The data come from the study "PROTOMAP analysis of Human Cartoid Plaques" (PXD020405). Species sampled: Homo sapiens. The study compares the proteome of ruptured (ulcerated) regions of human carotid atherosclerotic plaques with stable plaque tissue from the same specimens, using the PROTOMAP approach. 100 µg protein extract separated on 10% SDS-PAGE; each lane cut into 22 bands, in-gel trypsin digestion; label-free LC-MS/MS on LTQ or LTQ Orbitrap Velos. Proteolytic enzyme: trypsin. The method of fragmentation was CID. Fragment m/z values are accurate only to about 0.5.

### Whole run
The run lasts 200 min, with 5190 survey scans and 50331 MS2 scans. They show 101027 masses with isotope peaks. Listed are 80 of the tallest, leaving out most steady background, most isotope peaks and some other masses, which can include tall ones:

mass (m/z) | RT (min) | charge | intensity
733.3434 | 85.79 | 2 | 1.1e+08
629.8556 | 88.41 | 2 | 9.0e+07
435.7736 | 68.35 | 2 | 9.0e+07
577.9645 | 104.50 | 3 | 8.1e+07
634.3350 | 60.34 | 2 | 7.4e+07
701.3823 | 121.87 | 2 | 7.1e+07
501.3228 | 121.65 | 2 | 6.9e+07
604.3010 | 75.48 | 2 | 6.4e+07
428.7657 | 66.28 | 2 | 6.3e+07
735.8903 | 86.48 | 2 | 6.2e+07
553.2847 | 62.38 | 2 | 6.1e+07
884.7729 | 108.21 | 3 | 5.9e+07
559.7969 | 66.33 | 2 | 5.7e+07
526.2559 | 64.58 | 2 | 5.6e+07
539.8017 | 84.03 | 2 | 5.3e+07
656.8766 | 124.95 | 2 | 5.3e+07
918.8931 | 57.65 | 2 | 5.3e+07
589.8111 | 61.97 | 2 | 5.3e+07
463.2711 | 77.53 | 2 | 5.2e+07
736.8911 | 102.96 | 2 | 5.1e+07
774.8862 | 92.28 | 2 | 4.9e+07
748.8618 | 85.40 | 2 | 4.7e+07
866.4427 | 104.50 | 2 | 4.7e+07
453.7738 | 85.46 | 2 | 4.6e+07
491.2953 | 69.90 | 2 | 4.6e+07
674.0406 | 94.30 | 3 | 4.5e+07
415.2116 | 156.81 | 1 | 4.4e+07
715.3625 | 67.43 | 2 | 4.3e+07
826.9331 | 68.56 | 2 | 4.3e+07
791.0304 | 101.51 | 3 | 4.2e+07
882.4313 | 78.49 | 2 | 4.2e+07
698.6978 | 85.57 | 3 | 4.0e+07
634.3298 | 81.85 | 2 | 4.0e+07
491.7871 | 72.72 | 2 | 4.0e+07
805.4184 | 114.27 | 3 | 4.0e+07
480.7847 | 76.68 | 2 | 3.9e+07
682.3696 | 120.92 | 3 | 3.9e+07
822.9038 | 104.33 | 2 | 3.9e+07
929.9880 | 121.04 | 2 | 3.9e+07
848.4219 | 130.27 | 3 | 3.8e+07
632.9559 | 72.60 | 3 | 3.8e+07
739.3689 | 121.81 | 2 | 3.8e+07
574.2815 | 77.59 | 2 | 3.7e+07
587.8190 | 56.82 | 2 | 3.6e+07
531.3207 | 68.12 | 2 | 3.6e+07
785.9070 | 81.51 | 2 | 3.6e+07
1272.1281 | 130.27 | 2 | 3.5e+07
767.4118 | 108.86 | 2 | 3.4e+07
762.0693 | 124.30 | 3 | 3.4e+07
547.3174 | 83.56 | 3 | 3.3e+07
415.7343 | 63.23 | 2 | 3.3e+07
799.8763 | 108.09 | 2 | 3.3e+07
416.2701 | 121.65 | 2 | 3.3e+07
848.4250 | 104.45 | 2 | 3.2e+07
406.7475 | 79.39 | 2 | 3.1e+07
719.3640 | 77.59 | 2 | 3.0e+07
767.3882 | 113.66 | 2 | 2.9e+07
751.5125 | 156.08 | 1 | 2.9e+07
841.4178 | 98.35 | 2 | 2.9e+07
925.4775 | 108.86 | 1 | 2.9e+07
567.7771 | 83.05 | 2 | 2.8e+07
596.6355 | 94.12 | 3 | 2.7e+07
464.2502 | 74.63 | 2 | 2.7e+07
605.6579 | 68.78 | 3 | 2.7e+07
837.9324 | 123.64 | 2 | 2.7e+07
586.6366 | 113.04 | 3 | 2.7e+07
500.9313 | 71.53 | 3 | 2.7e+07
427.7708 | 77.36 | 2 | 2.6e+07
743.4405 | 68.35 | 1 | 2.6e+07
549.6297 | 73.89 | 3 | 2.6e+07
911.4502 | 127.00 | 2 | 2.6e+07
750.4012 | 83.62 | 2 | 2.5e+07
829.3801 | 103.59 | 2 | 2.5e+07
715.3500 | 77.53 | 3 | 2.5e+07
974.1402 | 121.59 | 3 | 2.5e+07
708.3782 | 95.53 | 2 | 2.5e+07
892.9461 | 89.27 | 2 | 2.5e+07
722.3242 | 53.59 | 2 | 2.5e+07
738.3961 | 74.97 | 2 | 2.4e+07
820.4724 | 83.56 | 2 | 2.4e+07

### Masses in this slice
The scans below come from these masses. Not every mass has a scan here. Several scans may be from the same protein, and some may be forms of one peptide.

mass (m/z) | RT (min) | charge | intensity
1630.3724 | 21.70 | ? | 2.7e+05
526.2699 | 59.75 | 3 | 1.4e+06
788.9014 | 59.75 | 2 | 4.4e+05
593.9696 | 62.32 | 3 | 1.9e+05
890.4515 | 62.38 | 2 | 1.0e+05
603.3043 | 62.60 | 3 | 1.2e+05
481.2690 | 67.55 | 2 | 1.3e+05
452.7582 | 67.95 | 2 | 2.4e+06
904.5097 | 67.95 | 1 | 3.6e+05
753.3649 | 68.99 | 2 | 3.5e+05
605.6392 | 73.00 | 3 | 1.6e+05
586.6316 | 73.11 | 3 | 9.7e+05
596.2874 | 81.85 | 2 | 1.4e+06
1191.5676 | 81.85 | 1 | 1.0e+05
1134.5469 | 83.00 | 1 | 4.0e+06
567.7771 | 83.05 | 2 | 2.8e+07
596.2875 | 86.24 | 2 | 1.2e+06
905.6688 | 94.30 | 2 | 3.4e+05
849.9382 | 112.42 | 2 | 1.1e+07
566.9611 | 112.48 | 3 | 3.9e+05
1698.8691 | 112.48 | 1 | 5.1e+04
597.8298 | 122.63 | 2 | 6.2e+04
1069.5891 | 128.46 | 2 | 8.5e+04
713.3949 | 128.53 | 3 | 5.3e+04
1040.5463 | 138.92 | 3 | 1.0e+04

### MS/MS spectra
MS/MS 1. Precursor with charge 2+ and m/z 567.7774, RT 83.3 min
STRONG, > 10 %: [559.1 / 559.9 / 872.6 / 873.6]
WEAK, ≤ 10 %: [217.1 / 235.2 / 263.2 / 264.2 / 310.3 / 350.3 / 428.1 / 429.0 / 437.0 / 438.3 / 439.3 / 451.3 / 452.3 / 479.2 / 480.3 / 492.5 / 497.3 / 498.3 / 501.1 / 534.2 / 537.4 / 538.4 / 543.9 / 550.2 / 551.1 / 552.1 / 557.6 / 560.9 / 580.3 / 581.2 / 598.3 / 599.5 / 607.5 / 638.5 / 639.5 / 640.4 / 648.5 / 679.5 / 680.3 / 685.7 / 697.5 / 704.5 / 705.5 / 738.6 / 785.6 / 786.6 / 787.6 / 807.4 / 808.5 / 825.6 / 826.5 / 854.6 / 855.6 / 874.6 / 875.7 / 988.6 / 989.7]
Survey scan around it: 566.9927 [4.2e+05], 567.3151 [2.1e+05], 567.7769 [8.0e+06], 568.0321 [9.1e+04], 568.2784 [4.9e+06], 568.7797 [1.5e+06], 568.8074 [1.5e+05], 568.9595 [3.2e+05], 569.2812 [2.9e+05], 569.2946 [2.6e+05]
What each peak is:
559.1  precursor-H2O++
872.6  y7
638.5  y5
263.2  b2
438.3  y3
785.6  y6
310.3  y2
537.4  y4
350.3  b3
479.2  b4-H2O
988.6  b8
679.5  b6-H2O
235.2  a2
989.7  b8 isotope
439.3  y3 isotope
Match: FDSFTVQYK (99%)
Source protein: Tenascin-X (TNXB, P22105)

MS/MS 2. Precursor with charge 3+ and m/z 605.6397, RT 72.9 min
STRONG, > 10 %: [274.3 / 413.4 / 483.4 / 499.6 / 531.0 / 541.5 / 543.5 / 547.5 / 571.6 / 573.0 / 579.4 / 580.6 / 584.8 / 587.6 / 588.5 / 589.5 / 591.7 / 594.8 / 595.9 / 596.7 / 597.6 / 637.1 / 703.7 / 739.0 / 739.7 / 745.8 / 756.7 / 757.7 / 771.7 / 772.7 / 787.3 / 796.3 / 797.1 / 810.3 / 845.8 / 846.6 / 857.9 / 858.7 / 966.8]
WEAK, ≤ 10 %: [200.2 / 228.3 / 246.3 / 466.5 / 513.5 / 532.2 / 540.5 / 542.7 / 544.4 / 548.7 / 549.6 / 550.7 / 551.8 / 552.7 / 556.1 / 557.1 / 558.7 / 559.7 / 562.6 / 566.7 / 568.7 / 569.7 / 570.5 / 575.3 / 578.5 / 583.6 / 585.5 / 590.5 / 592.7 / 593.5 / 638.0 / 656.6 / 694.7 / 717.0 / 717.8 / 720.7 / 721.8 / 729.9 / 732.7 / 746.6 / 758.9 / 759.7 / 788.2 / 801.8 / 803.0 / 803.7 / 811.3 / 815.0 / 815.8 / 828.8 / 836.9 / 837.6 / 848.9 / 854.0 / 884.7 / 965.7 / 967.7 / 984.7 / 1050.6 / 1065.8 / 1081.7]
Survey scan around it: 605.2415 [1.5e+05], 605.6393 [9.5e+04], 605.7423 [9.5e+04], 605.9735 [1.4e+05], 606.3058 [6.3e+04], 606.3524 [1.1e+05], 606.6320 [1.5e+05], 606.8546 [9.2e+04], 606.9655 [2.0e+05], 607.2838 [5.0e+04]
What each peak is: nothing assigned
Match: unknown

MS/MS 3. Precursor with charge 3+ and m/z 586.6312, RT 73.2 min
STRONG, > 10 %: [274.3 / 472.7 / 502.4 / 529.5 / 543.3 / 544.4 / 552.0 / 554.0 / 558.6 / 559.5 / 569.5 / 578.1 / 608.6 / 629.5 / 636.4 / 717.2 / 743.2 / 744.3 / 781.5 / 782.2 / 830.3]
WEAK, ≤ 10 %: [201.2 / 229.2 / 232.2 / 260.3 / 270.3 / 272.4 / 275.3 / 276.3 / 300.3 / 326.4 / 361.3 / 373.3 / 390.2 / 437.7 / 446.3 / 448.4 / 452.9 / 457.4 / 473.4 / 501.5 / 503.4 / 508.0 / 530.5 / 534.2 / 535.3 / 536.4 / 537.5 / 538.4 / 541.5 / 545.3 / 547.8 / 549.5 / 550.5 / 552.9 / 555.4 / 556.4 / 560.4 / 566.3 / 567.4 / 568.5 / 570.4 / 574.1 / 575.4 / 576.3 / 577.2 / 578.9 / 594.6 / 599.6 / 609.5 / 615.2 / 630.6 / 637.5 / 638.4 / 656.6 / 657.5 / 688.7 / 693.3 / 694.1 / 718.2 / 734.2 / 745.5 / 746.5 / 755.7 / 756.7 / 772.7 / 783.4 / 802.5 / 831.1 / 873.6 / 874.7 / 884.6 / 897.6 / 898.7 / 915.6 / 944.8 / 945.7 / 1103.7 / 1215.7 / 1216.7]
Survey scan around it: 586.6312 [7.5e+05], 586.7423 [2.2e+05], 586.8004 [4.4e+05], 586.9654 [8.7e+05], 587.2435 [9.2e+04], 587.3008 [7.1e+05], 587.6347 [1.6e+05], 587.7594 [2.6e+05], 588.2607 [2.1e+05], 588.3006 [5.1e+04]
What each peak is:
554.0  y16+++
743.2  b15++
543.3  y5
608.6  b12++ or b7
552.0  b11++
274.3  y2
544.4  y5 isotope
502.4  b10++
472.7  y14-H2O+++ or y14-NH3+++
717.2  y14++
830.3  y16++
781.5  y15++
537.5  b6
656.6  y6
1215.7  b12
538.4  b6 isotope
1216.7  b12 isotope
326.4  b3
884.6  y8
657.5  y6 isotope
446.3  y4
Match: VPEGPGAHEEVLPGDVR (99%)
Source protein: Tenascin-X (TNXB, P22105)

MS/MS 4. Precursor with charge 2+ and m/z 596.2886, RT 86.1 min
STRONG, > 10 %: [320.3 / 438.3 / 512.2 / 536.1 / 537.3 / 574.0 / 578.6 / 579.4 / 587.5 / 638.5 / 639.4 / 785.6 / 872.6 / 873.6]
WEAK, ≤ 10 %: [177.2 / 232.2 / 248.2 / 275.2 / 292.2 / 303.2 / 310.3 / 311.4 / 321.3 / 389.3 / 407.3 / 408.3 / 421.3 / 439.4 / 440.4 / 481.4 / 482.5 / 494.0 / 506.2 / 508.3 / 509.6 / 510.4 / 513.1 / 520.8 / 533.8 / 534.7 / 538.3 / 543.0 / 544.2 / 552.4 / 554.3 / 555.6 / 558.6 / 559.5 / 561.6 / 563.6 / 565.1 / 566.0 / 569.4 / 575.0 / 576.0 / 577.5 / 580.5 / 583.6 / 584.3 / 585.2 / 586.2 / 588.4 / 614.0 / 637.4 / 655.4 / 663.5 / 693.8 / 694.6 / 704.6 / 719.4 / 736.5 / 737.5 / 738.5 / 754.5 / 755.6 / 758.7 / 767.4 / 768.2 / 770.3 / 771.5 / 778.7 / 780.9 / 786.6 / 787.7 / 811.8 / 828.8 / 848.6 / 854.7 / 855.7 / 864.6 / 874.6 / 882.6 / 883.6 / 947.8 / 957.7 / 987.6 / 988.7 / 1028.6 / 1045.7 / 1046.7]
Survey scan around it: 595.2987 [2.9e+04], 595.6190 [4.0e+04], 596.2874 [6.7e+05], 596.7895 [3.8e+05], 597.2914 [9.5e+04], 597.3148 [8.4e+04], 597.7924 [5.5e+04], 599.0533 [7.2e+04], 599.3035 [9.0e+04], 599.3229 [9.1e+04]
Relative to scan 1, this peptide measures about 57.02 Da heavier. Recurring here: scan 1's y2, y3, y4, y5, y6 and y7. Moved by the same mass: scan 1's b2 to 320.3, b3 to 407.3, b8 to 1045.7.
What each peak is:
587.5  precursor-H2O++
872.6  y7
873.6  y7 isotope
320.3  b2
638.5  y5
785.6  y6
537.3  y4
438.3  y3
639.4  y5 isotope
407.3  b3
736.5  b6-H2O
310.3  y2
786.6  y6 isotope
987.6  y8
737.5  b6-H2O isotope
637.4  b5-H2O
177.2  a1
655.4  b5
882.6  b7
988.7  y8 isotope
538.3  y4 isotope
1045.7  b8
408.3  b3 isotope
439.4  y3 isotope
554.3  b4
1046.7  b8 isotope
389.3  b3-H2O
754.5  b6
883.6  b7 isotope
Match: (cam)-FDSFTVQYK (75%); FD(cam)SFTVQYK (10%)
The peaks do not settle the modification site.
Source protein: Tenascin-X (TNXB, P22105)

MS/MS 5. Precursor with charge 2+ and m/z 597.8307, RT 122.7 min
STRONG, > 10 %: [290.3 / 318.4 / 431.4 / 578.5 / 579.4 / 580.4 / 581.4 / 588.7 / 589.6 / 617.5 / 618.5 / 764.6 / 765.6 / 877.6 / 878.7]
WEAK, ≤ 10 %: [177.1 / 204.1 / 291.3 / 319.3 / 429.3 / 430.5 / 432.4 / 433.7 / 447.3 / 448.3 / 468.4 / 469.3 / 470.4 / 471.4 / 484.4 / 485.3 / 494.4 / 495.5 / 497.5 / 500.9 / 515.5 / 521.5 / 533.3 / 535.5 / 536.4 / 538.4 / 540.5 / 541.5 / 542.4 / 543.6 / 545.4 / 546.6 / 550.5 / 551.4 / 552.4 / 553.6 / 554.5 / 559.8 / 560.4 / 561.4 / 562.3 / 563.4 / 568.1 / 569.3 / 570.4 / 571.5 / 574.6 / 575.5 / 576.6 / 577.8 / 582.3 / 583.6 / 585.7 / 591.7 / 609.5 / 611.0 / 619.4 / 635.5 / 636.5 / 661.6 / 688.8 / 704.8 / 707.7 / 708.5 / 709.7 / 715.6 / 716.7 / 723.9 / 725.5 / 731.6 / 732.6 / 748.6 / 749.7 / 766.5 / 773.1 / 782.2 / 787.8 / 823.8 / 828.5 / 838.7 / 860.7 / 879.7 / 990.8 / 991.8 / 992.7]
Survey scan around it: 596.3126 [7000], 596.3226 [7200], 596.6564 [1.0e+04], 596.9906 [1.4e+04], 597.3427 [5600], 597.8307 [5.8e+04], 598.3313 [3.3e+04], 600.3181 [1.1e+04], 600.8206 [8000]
What each peak is:
877.6  y8
764.6  y7
290.3  a2
617.5  y6
431.4  b3
878.7  y8 isotope
318.4  b2
765.6  y7 isotope
618.5  y6 isotope
578.5  b4
588.7  precursor-H2O++
447.3  y4
319.3  y3
432.4  b3 isotope
635.5  b5
748.6  b6
636.5  b5 isotope
448.3  y4 isotope
542.4  y5-H2O
990.8  y9
550.5  a4
749.7  b6 isotope
Match: (cam)-FLLFGIQDGK (90%)
Source protein: Tenascin-X (TNXB, P22105)

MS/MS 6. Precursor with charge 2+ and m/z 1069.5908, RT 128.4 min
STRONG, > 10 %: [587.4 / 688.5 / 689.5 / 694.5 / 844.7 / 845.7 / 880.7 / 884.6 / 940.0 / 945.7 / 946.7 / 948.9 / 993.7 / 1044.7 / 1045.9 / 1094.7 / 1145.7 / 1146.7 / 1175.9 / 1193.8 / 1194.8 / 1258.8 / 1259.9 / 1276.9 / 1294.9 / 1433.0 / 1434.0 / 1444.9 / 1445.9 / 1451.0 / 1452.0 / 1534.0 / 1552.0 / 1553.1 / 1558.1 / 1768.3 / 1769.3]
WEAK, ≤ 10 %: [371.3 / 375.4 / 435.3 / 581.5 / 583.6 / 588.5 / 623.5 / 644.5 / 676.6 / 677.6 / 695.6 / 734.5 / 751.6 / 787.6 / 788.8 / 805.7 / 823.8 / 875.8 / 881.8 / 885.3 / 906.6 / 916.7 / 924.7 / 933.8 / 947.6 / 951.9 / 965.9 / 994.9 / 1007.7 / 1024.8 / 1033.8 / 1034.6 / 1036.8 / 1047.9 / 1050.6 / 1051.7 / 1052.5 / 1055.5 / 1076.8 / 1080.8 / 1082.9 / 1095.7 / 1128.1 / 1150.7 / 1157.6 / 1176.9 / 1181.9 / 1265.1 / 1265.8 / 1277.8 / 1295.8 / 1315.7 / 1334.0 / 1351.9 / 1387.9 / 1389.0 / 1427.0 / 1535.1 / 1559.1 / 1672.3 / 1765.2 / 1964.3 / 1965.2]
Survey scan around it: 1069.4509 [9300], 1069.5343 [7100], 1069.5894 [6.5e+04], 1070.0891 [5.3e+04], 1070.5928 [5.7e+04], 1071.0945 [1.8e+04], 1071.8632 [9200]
What each peak is:
945.7  y9
688.5  y6
1444.9  y14
844.7  y8
587.4  y5
1445.9  y14 isotope
1451.0  b14
1145.7  y11
1193.8  b11
884.6  y17++
1258.8  y12
946.7  y9 isotope
1044.7  y10
1175.9  b11-H2O
1452.0  b14 isotope
1552.0  b15
948.9  y18++
993.7  b9
1433.0  b14-H2O
1768.3  y17
1294.9  b12
1146.7  y11 isotope
694.5  b6
1434.0  b14-H2O isotope
845.7  y8 isotope
1553.1  b15 isotope
689.5  y6 isotope
1558.1  y15
1194.8  b11 isotope
1769.3  y17 isotope
1259.9  y12 isotope
1534.0  b15-H2O
880.7  b8
1276.9  b12-H2O
1094.7  b10
1045.9  y10 isotope
1387.9  y13
787.6  y7
994.9  b9 isotope
375.4  y3
1559.1  y15 isotope
1295.8  b12 isotope
581.5  b5
588.5  y5 isotope
1351.9  b13
751.6  b7
1389.0  y13 isotope
695.6  b6 isotope
1427.0  y14-H2O
1334.0  b13-H2O
1095.7  b10 isotope
676.6  b6-H2O
371.3  b3
1964.3  b19
1076.8  b10-H2O
1965.2  b19 isotope
881.8  b8 isotope
734.5  b7-NH3
Match: LEQPLLGELTVTGVTPDSLR (99%)
Source protein: Tenascin-X (TNXB, P22105)

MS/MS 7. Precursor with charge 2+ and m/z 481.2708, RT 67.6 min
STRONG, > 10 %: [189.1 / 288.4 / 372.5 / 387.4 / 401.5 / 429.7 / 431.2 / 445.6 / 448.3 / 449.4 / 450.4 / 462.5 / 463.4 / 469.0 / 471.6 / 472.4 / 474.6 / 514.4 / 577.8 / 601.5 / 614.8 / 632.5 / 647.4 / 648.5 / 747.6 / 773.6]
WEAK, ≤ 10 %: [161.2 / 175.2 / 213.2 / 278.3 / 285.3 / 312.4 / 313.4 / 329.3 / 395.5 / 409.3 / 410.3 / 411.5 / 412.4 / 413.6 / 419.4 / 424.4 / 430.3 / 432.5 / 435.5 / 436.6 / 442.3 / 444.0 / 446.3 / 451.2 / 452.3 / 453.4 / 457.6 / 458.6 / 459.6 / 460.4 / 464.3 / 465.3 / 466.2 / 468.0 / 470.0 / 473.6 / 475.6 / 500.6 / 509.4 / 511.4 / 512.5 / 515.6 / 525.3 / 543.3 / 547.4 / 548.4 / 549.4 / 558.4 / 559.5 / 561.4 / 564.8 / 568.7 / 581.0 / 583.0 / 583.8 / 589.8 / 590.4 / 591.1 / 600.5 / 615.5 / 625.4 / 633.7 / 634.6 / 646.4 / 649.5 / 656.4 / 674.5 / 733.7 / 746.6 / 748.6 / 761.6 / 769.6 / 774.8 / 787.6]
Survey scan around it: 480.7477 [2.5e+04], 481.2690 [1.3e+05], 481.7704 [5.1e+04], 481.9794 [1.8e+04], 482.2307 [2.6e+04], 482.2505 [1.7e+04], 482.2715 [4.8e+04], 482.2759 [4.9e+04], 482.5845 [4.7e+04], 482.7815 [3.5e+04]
What each peak is:
472.4  precursor-H2O++
773.6  y6
601.5  y5
401.5  y3
514.4  y4
387.4  y6++
288.4  y2
448.3  b4
189.1  b2
561.4  b5
774.8  y6 isotope
674.5  b6
430.3  b4-H2O
787.6  b7
175.2  y1
161.2  a2
769.6  b7-H2O
Match: TSD(cam)SLLLR (75%)
Source protein: Tenascin-X (TNXB, P22105), if the peptide is right

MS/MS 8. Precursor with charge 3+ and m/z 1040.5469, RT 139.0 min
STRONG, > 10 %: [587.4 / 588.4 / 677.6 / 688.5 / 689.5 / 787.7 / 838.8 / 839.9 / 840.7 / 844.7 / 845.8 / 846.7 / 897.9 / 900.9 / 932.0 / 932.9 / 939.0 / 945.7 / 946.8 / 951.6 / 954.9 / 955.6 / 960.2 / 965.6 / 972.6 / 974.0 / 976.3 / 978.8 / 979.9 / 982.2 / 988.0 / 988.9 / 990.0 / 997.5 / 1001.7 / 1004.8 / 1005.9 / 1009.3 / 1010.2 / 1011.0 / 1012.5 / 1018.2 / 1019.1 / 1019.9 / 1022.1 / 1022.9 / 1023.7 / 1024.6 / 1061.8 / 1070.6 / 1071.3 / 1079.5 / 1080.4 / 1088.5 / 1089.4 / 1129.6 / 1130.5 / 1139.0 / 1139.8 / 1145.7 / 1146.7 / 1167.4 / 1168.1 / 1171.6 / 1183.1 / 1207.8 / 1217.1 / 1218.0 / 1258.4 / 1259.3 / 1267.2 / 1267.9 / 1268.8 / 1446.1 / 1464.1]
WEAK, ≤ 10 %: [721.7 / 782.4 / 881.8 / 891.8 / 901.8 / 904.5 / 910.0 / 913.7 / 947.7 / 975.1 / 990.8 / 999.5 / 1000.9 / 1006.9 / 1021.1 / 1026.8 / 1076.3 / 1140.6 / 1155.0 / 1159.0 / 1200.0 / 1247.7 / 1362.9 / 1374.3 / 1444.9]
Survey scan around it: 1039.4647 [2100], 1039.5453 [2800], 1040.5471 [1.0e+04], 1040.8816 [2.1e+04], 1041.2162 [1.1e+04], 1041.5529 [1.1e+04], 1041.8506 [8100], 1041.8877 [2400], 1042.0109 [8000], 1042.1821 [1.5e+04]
Relative to scan 6, this peptide measures about 981.45 Da heavier. Recurring here: scan 6's y5, y6, y7, y8, y9, y11 and y14.
What each peak is:
945.7  y9
1139.0  b20++
1088.5  b19++
988.0  b17++
844.7  y8
688.5  y6
1217.1  b22++
1267.2  b23++
587.4  y5
946.8  y9 isotope
845.8  y8 isotope
838.8  b14++
689.5  y6 isotope
1145.7  y11
1167.4  b21++
787.7  y7
1444.9  y14
Match: EEPPRPEFLEQPLLGELTVTGVTPDSLR (90%)
Source protein: Tenascin-X (TNXB, P22105)

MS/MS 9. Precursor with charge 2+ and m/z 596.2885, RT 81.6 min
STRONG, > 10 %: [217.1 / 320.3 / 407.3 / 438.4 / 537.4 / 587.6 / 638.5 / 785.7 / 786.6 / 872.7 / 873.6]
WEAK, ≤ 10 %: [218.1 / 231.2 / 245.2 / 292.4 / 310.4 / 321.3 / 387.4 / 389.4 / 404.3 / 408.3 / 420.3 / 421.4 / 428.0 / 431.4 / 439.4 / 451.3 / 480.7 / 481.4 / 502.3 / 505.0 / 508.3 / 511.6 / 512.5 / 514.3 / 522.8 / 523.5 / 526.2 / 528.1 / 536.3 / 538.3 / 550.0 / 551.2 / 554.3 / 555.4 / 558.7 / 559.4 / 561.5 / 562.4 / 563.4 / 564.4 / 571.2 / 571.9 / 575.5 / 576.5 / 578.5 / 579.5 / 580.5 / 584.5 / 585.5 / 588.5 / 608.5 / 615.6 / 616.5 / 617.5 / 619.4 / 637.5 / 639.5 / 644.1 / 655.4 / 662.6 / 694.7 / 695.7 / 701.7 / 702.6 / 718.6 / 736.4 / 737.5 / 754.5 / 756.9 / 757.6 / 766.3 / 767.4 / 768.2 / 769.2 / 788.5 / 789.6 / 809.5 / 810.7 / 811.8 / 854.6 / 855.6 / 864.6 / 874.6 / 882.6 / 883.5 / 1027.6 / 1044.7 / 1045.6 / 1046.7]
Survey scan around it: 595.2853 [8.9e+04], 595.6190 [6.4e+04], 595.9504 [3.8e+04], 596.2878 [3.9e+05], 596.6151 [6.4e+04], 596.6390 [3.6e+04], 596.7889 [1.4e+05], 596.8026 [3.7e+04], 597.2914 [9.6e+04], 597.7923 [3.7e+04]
Relative to scan 1, this peptide measures about 57.02 Da heavier. Recurring here: that scan's y2, y3, y4, y5, y6 and y7. Shifted by that mass: scan 1's b2 to 320.3, b3 to 407.3.
What each peak is:
872.7  y7
587.6  precursor-H2O++
873.6  y7 isotope
320.3  b2
785.7  y6
638.5  y5
537.4  y4
407.3  b3
786.6  y6 isotope
438.4  y3
854.6  y7-H2O or a7
536.3  b4-H2O
310.4  y2
1044.7  y8
639.5  y5 isotope
736.4  b6-H2O
882.6  b7
389.4  b3-H2O
637.5  b5-H2O
538.3  y4 isotope
864.6  b7-H2O
421.4  y3-NH3
439.4  y3 isotope
554.3  b4
655.4  b5
408.3  b3 isotope
883.5  b7 isotope
754.5  b6
420.3  y3-H2O
737.5  b6-H2O isotope
Match: FD(cam)SFTVQYK (85%); (cam)-FDSFTVQYK (5%)
The peaks do not settle the modification site.
Source protein: Tenascin-X (TNXB, P22105)

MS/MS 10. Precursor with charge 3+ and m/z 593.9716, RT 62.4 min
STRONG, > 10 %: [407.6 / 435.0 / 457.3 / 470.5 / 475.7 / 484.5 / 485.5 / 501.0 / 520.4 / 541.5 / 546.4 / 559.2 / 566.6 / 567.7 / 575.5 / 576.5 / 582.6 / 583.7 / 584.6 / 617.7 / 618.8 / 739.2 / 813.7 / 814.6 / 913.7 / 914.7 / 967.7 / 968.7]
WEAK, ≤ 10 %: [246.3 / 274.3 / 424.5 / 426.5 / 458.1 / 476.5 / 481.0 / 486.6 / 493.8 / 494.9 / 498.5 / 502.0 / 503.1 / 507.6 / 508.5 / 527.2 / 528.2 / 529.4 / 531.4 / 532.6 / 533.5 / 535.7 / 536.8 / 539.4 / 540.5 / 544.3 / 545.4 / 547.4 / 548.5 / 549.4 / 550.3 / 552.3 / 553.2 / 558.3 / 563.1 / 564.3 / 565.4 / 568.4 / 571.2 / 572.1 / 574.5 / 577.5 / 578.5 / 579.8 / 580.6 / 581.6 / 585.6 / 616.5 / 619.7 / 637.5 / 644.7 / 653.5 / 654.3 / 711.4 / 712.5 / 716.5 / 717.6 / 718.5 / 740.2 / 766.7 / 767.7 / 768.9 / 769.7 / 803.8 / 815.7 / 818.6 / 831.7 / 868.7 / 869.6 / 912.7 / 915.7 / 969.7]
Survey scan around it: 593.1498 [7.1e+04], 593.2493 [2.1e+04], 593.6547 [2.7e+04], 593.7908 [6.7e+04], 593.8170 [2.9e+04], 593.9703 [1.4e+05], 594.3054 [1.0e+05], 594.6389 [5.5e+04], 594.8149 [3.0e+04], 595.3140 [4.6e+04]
What each peak is:
484.5  b9++
407.6  y7++
813.7  y7
814.6  y7 isotope
967.7  b9
617.7  y5
968.7  b9 isotope
475.7  b9-H2O++ or y3
435.0  b8++
582.6  b11++
546.4  y4
544.3  b5
529.4  y4-NH3
716.5  y6
868.7  b8
547.4  y4 isotope
869.6  b8 isotope
912.7  y8
Match: DKDGQPQVVPVAAD(cam)QR (90%)
Source protein: Tenascin-X (TNXB, P22105)

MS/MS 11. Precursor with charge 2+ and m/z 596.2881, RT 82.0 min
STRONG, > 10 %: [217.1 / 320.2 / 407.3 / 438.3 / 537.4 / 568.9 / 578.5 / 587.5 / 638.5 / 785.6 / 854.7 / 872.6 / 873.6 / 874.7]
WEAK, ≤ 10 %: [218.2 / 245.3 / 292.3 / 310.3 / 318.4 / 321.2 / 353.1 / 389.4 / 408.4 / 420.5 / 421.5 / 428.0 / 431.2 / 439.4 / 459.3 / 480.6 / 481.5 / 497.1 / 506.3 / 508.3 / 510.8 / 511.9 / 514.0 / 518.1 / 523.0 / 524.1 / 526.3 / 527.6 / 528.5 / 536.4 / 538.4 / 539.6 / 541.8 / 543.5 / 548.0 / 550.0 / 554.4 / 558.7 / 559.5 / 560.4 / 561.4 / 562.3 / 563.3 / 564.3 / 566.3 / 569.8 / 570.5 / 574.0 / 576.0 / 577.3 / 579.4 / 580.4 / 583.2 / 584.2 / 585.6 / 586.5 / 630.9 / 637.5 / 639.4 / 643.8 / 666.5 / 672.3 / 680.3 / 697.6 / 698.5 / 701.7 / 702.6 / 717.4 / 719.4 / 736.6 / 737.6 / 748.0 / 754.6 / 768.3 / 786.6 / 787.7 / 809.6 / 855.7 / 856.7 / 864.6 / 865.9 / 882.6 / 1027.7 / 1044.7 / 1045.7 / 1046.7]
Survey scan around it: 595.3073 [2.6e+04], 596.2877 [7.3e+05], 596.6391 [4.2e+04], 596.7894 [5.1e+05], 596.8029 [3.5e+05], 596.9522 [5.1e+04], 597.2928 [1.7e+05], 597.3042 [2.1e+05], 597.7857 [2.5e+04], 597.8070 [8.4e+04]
Same precursor as scan 9 and at about the same time. Shared peaks include scan 9's b7, y2, y3, y4, y5, y6, y7 and y8.
What each peak is:
872.6  y7
320.2  b2
587.5  precursor-H2O++
873.6  y7 isotope
638.5  y5
785.6  y6
537.4  y4
407.3  b3
438.3  y3
786.6  y6 isotope
310.3  y2
639.4  y5 isotope
536.4  b4-H2O
1044.7  y8
554.4  b4
538.4  y4 isotope
882.6  b7
637.5  b5-H2O
408.4  b3 isotope
439.4  y3 isotope
Match: FD(cam)SFTVQYK (80%); (cam)-FDSFTVQYK (10%)
The peaks do not settle the modification site.
Source protein: Tenascin-X (TNXB, P22105)

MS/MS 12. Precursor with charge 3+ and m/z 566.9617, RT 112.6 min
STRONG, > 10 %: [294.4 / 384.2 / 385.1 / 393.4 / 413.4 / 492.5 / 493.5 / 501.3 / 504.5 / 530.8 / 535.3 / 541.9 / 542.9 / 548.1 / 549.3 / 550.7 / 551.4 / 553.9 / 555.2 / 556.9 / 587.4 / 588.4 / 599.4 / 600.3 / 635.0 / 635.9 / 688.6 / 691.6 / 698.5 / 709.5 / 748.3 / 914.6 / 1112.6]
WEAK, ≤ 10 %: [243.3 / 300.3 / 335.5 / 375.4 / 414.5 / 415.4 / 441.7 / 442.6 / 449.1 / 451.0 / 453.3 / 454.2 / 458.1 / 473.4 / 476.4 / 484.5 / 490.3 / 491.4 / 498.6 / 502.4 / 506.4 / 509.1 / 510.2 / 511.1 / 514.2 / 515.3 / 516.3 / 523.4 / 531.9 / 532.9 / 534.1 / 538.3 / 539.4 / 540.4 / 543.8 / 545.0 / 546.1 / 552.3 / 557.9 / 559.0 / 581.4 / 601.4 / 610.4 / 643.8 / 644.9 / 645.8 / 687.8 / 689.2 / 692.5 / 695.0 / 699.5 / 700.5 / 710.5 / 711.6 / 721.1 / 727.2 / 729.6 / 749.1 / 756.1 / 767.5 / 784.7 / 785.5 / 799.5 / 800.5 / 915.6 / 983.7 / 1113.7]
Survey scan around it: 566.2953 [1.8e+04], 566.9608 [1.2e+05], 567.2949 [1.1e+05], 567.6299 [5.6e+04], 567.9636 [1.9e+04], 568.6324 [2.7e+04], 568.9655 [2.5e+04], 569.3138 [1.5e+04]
What each peak is:
635.0  y11-H2O++
541.9  y10-H2O++
587.4  y5
294.4  y5++
599.4  b5
556.9  b10++
501.3  y9++
492.5  y9-H2O++
550.7  y10++
413.4  b4
698.5  b6
1112.6  b10
548.1  b10-H2O++
393.4  y7++
588.4  y5 isotope
600.3  b5 isotope
691.6  y12-H2O++
914.6  b8
1113.7  b10 isotope
490.3  y4
799.5  b7
451.0  y8++
506.4  b9++
699.5  b6 isotope
785.5  y7
414.5  b4 isotope
300.3  b3
915.6  b8 isotope
581.4  b5-H2O
800.5  b7 isotope
375.4  y3
473.4  y4-NH3
Match: LGELWVTDPTPDSLR (99%)
Source protein: Tenascin-X (TNXB, P22105)

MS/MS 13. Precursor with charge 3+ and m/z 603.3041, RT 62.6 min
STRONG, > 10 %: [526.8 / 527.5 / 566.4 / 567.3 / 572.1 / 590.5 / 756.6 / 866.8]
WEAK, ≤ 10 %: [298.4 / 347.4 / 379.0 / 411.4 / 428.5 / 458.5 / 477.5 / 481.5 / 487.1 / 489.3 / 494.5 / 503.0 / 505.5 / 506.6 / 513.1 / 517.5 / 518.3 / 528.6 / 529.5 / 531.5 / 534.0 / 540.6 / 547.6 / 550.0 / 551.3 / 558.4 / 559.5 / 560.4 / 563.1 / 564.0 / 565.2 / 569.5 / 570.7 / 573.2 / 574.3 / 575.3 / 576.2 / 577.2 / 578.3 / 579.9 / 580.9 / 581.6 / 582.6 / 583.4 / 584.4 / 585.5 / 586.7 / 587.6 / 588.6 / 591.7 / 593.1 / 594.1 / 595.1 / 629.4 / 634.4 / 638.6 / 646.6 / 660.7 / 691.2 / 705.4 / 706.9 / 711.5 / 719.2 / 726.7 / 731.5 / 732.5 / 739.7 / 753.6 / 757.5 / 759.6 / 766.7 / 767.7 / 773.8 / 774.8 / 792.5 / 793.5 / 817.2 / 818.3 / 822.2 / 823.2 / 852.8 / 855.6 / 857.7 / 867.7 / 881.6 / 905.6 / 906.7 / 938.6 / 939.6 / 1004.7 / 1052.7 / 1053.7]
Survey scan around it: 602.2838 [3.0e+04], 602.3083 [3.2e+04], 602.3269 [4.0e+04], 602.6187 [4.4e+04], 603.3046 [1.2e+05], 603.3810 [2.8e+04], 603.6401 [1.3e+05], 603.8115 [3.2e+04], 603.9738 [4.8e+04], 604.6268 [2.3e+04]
What each peak is:
526.8  b9++
756.6  y7
590.5  y11++
566.4  b10-H2O++
757.5  y7 isotope
Match: D(cam)RDGQPQVVPVAADQR (15%); (cam)-DRDGQPQVVPVAADQR (10%); DRD(cam)GQPQVVPVAADQR (10%)
The peaks do not settle the modification site.
Source protein: Tenascin-X (TNXB, P22105), if the peptide is right

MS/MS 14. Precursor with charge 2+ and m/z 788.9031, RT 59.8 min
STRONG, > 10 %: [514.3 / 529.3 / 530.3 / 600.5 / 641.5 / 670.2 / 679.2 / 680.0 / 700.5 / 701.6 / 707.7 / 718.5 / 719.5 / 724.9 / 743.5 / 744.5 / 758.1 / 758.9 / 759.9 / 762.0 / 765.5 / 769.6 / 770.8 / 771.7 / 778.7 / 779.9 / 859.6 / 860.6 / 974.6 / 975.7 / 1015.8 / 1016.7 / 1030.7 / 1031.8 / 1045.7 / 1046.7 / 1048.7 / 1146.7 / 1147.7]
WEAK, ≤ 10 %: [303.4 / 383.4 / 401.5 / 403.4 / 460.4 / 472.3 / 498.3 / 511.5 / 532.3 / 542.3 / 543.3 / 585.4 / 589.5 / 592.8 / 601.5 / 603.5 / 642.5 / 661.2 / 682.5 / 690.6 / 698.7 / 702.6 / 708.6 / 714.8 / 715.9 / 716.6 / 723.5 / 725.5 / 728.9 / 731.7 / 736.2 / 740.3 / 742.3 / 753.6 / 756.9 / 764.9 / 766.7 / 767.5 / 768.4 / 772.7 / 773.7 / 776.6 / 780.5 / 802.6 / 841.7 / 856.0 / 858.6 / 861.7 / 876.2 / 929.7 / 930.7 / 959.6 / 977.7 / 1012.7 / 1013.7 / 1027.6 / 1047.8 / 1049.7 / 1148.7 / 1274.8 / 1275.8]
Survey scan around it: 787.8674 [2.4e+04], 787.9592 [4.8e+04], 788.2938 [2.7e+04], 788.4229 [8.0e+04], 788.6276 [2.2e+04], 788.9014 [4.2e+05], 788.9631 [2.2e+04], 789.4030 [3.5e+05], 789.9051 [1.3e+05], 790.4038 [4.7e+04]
What each peak is:
859.6  y8
679.2  y13++
718.5  b7
529.3  y4
860.6  y8 isotope
1045.7  y10
779.9  precursor-H2O++
1146.7  y11
974.6  y9
707.7  y14++
670.2  y13-H2O++
600.5  y5
719.5  b7 isotope
1147.7  y11 isotope
701.6  y6
1046.7  y10 isotope
975.7  y9 isotope
700.5  b7-H2O
530.3  y4 isotope
514.3  b5-H2O or y10-H2O++
1030.7  b11-H2O
1048.7  b11
1031.8  b11-H2O isotope
585.4  b6-H2O
403.4  a4
603.5  b6
802.6  y7
532.3  b5
841.7  y8-H2O
1274.8  b13
1049.7  b11 isotope
858.6  b9-H2O
601.5  y5 isotope
977.7  b10
1027.6  y10-H2O
303.4  y2
959.6  b10-H2O
702.6  y6 isotope
1275.8  b13 isotope
511.5  y4-H2O
Match: YGPLTADGTTAPERK (99%)
Source protein: Tenascin-X (TNXB, P22105)

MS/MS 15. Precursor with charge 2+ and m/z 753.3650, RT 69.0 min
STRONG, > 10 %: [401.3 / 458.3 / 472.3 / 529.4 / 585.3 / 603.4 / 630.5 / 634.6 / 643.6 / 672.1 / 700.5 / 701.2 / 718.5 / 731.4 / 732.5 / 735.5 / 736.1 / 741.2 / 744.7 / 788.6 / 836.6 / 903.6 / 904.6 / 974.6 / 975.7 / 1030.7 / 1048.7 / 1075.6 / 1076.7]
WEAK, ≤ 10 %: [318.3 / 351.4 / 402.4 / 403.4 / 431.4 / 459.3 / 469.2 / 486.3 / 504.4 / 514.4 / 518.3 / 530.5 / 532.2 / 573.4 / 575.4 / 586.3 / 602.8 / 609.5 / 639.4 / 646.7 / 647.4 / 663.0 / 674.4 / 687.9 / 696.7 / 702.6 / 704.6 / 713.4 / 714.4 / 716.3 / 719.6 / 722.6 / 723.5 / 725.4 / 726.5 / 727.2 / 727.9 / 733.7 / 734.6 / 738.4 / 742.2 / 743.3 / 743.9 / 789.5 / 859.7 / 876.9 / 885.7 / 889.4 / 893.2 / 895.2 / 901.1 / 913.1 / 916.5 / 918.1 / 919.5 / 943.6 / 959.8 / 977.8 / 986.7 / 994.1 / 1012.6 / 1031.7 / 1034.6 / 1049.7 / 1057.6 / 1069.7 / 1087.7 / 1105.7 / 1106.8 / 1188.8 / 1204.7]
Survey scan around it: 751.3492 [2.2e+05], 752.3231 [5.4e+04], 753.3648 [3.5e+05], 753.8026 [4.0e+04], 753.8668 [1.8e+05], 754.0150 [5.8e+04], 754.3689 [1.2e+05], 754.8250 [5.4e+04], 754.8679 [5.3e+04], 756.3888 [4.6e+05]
Against scan 14, the neutral mass is about 71.08 Da lighter. Shared peaks include scan 14's b6, b7 and b11. Moved by the same mass: scan 14's y4 to 458.3 (y3 here), y5 to 529.4 (y4 here), y6 to 630.5 (y5 here), y7 to 731.4 (y6 here), y8 to 788.6 (y7 here).
What each peak is:
643.6  y12++
903.6  y8
744.7  precursor-H2O++
974.6  y9
1075.6  y10
458.3  y3
672.1  y13++
975.7  y9 isotope
731.4  y6
788.6  y7
700.5  b7-H2O
1076.7  y10 isotope
718.5  b7
904.6  y8 isotope
634.6  y12-H2O++
1048.7  b11
1030.7  b11-H2O
603.4  b6
529.4  y4
732.5  y6 isotope
630.5  y5
403.4  a4
514.4  b5-H2O
459.3  y3 isotope
1049.7  b11 isotope
1057.6  y10-H2O
1031.7  b11-H2O isotope
789.5  y7 isotope
504.4  a5
719.6  b7 isotope
431.4  b4
575.4  a6
1188.8  y11
318.3  b3
530.5  y4 isotope
Match: YGPLTADGTTAPE(cam)R (70%)
Source protein: Tenascin-X (TNXB, P22105), if the peptide is right

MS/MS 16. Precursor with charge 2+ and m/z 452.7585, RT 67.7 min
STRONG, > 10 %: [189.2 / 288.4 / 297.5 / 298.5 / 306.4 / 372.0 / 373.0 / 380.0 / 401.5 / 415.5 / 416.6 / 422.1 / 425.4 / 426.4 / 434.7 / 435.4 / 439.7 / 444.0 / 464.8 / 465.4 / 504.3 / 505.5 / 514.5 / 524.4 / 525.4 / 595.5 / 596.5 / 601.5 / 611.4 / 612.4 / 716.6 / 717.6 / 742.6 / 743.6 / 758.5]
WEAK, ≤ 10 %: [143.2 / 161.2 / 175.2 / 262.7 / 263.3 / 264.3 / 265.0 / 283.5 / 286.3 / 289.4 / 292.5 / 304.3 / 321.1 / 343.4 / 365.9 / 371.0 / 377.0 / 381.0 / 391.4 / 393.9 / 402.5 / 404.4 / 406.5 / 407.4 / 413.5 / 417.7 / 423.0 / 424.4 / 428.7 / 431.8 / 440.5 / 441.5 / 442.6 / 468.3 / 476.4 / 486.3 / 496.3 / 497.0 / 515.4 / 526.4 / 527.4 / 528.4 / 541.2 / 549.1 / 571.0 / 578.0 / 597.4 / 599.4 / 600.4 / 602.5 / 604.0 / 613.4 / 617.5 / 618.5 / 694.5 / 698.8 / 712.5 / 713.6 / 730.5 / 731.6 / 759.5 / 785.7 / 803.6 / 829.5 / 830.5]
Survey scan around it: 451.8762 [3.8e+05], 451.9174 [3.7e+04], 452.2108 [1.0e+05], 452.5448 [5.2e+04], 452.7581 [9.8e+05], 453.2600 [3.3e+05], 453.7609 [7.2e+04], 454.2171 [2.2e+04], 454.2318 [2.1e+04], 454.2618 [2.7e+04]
What each peak is:
444.0  precursor-H2O++
716.6  y6
401.5  y3
717.6  y6 isotope
601.5  y5
189.2  b2
288.4  y2
504.3  b5
514.5  y4
486.3  b5-H2O
391.4  b4
617.5  b6
175.2  y1
304.3  b3
602.5  y5 isotope
730.5  b7
161.2  a2
286.3  b3-H2O
712.5  b7-H2O
803.6  y7
515.4  y4 isotope
599.4  b6-H2O
731.6  b7 isotope
713.6  b7-H2O isotope
618.5  b6 isotope
Match: TSDSLLLR (99%)
Source protein: Tenascin-X (TNXB, P22105)

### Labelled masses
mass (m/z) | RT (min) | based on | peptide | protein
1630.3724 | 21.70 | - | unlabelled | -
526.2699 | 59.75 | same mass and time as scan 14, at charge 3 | YGPLTADGTTAPERK | TNXB
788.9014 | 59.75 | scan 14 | YGPLTADGTTAPERK | TNXB
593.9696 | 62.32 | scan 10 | DKDGQPQVVPVAAD(cam)QR | TNXB
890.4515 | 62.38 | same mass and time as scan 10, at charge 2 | DKDGQPQVVPVAAD(cam)QR | TNXB
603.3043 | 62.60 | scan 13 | D(cam)RDGQPQVVPVAADQR (only a guess) | TNXB, if the peptide is right
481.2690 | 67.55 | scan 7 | TSD(cam)SLLLR (uncertain) | TNXB, if the peptide is right
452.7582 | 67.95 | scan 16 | TSDSLLLR | TNXB
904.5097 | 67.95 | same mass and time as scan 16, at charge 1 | TSDSLLLR | TNXB
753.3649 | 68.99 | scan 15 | YGPLTADGTTAPE(cam)R (uncertain) | TNXB, if the peptide is right
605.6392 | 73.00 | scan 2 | unlabelled | -
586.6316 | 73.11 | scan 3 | VPEGPGAHEEVLPGDVR | TNXB
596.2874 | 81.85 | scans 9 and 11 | FD(cam)SFTVQYK (site uncertain) | TNXB
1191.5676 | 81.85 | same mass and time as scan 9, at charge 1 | FD(cam)SFTVQYK (site uncertain) | TNXB
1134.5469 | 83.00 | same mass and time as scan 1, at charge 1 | FDSFTVQYK | TNXB
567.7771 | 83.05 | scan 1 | FDSFTVQYK | TNXB
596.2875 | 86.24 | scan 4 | (cam)-FDSFTVQYK (site uncertain) | TNXB
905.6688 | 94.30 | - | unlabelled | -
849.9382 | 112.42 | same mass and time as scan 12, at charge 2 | LGELWVTDPTPDSLR | TNXB
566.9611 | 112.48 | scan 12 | LGELWVTDPTPDSLR | TNXB
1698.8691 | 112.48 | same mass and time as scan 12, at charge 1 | LGELWVTDPTPDSLR | TNXB
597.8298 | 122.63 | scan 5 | (cam)-FLLFGIQDGK | TNXB
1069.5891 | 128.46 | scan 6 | LEQPLLGELTVTGVTPDSLR | TNXB
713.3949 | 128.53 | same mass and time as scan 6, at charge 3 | LEQPLLGELTVTGVTPDSLR | TNXB
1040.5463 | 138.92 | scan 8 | EEPPRPEFLEQPLLGELTVTGVTPDSLR | TNXB

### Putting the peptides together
- Scans 1, 3, 4, 5, 6, 8, 9, 10, 11, 12, 14 and 16: 9 peptides of Tenascin-X (TNXB, P22105). These scans cover residues 997-1013, 1074-1081, 1236-1278, 1399-1407, 1510-1525, 1643-1652 and 1677-1691 of its 4244 residues. Scans 7, 13 and 15 may belong here too.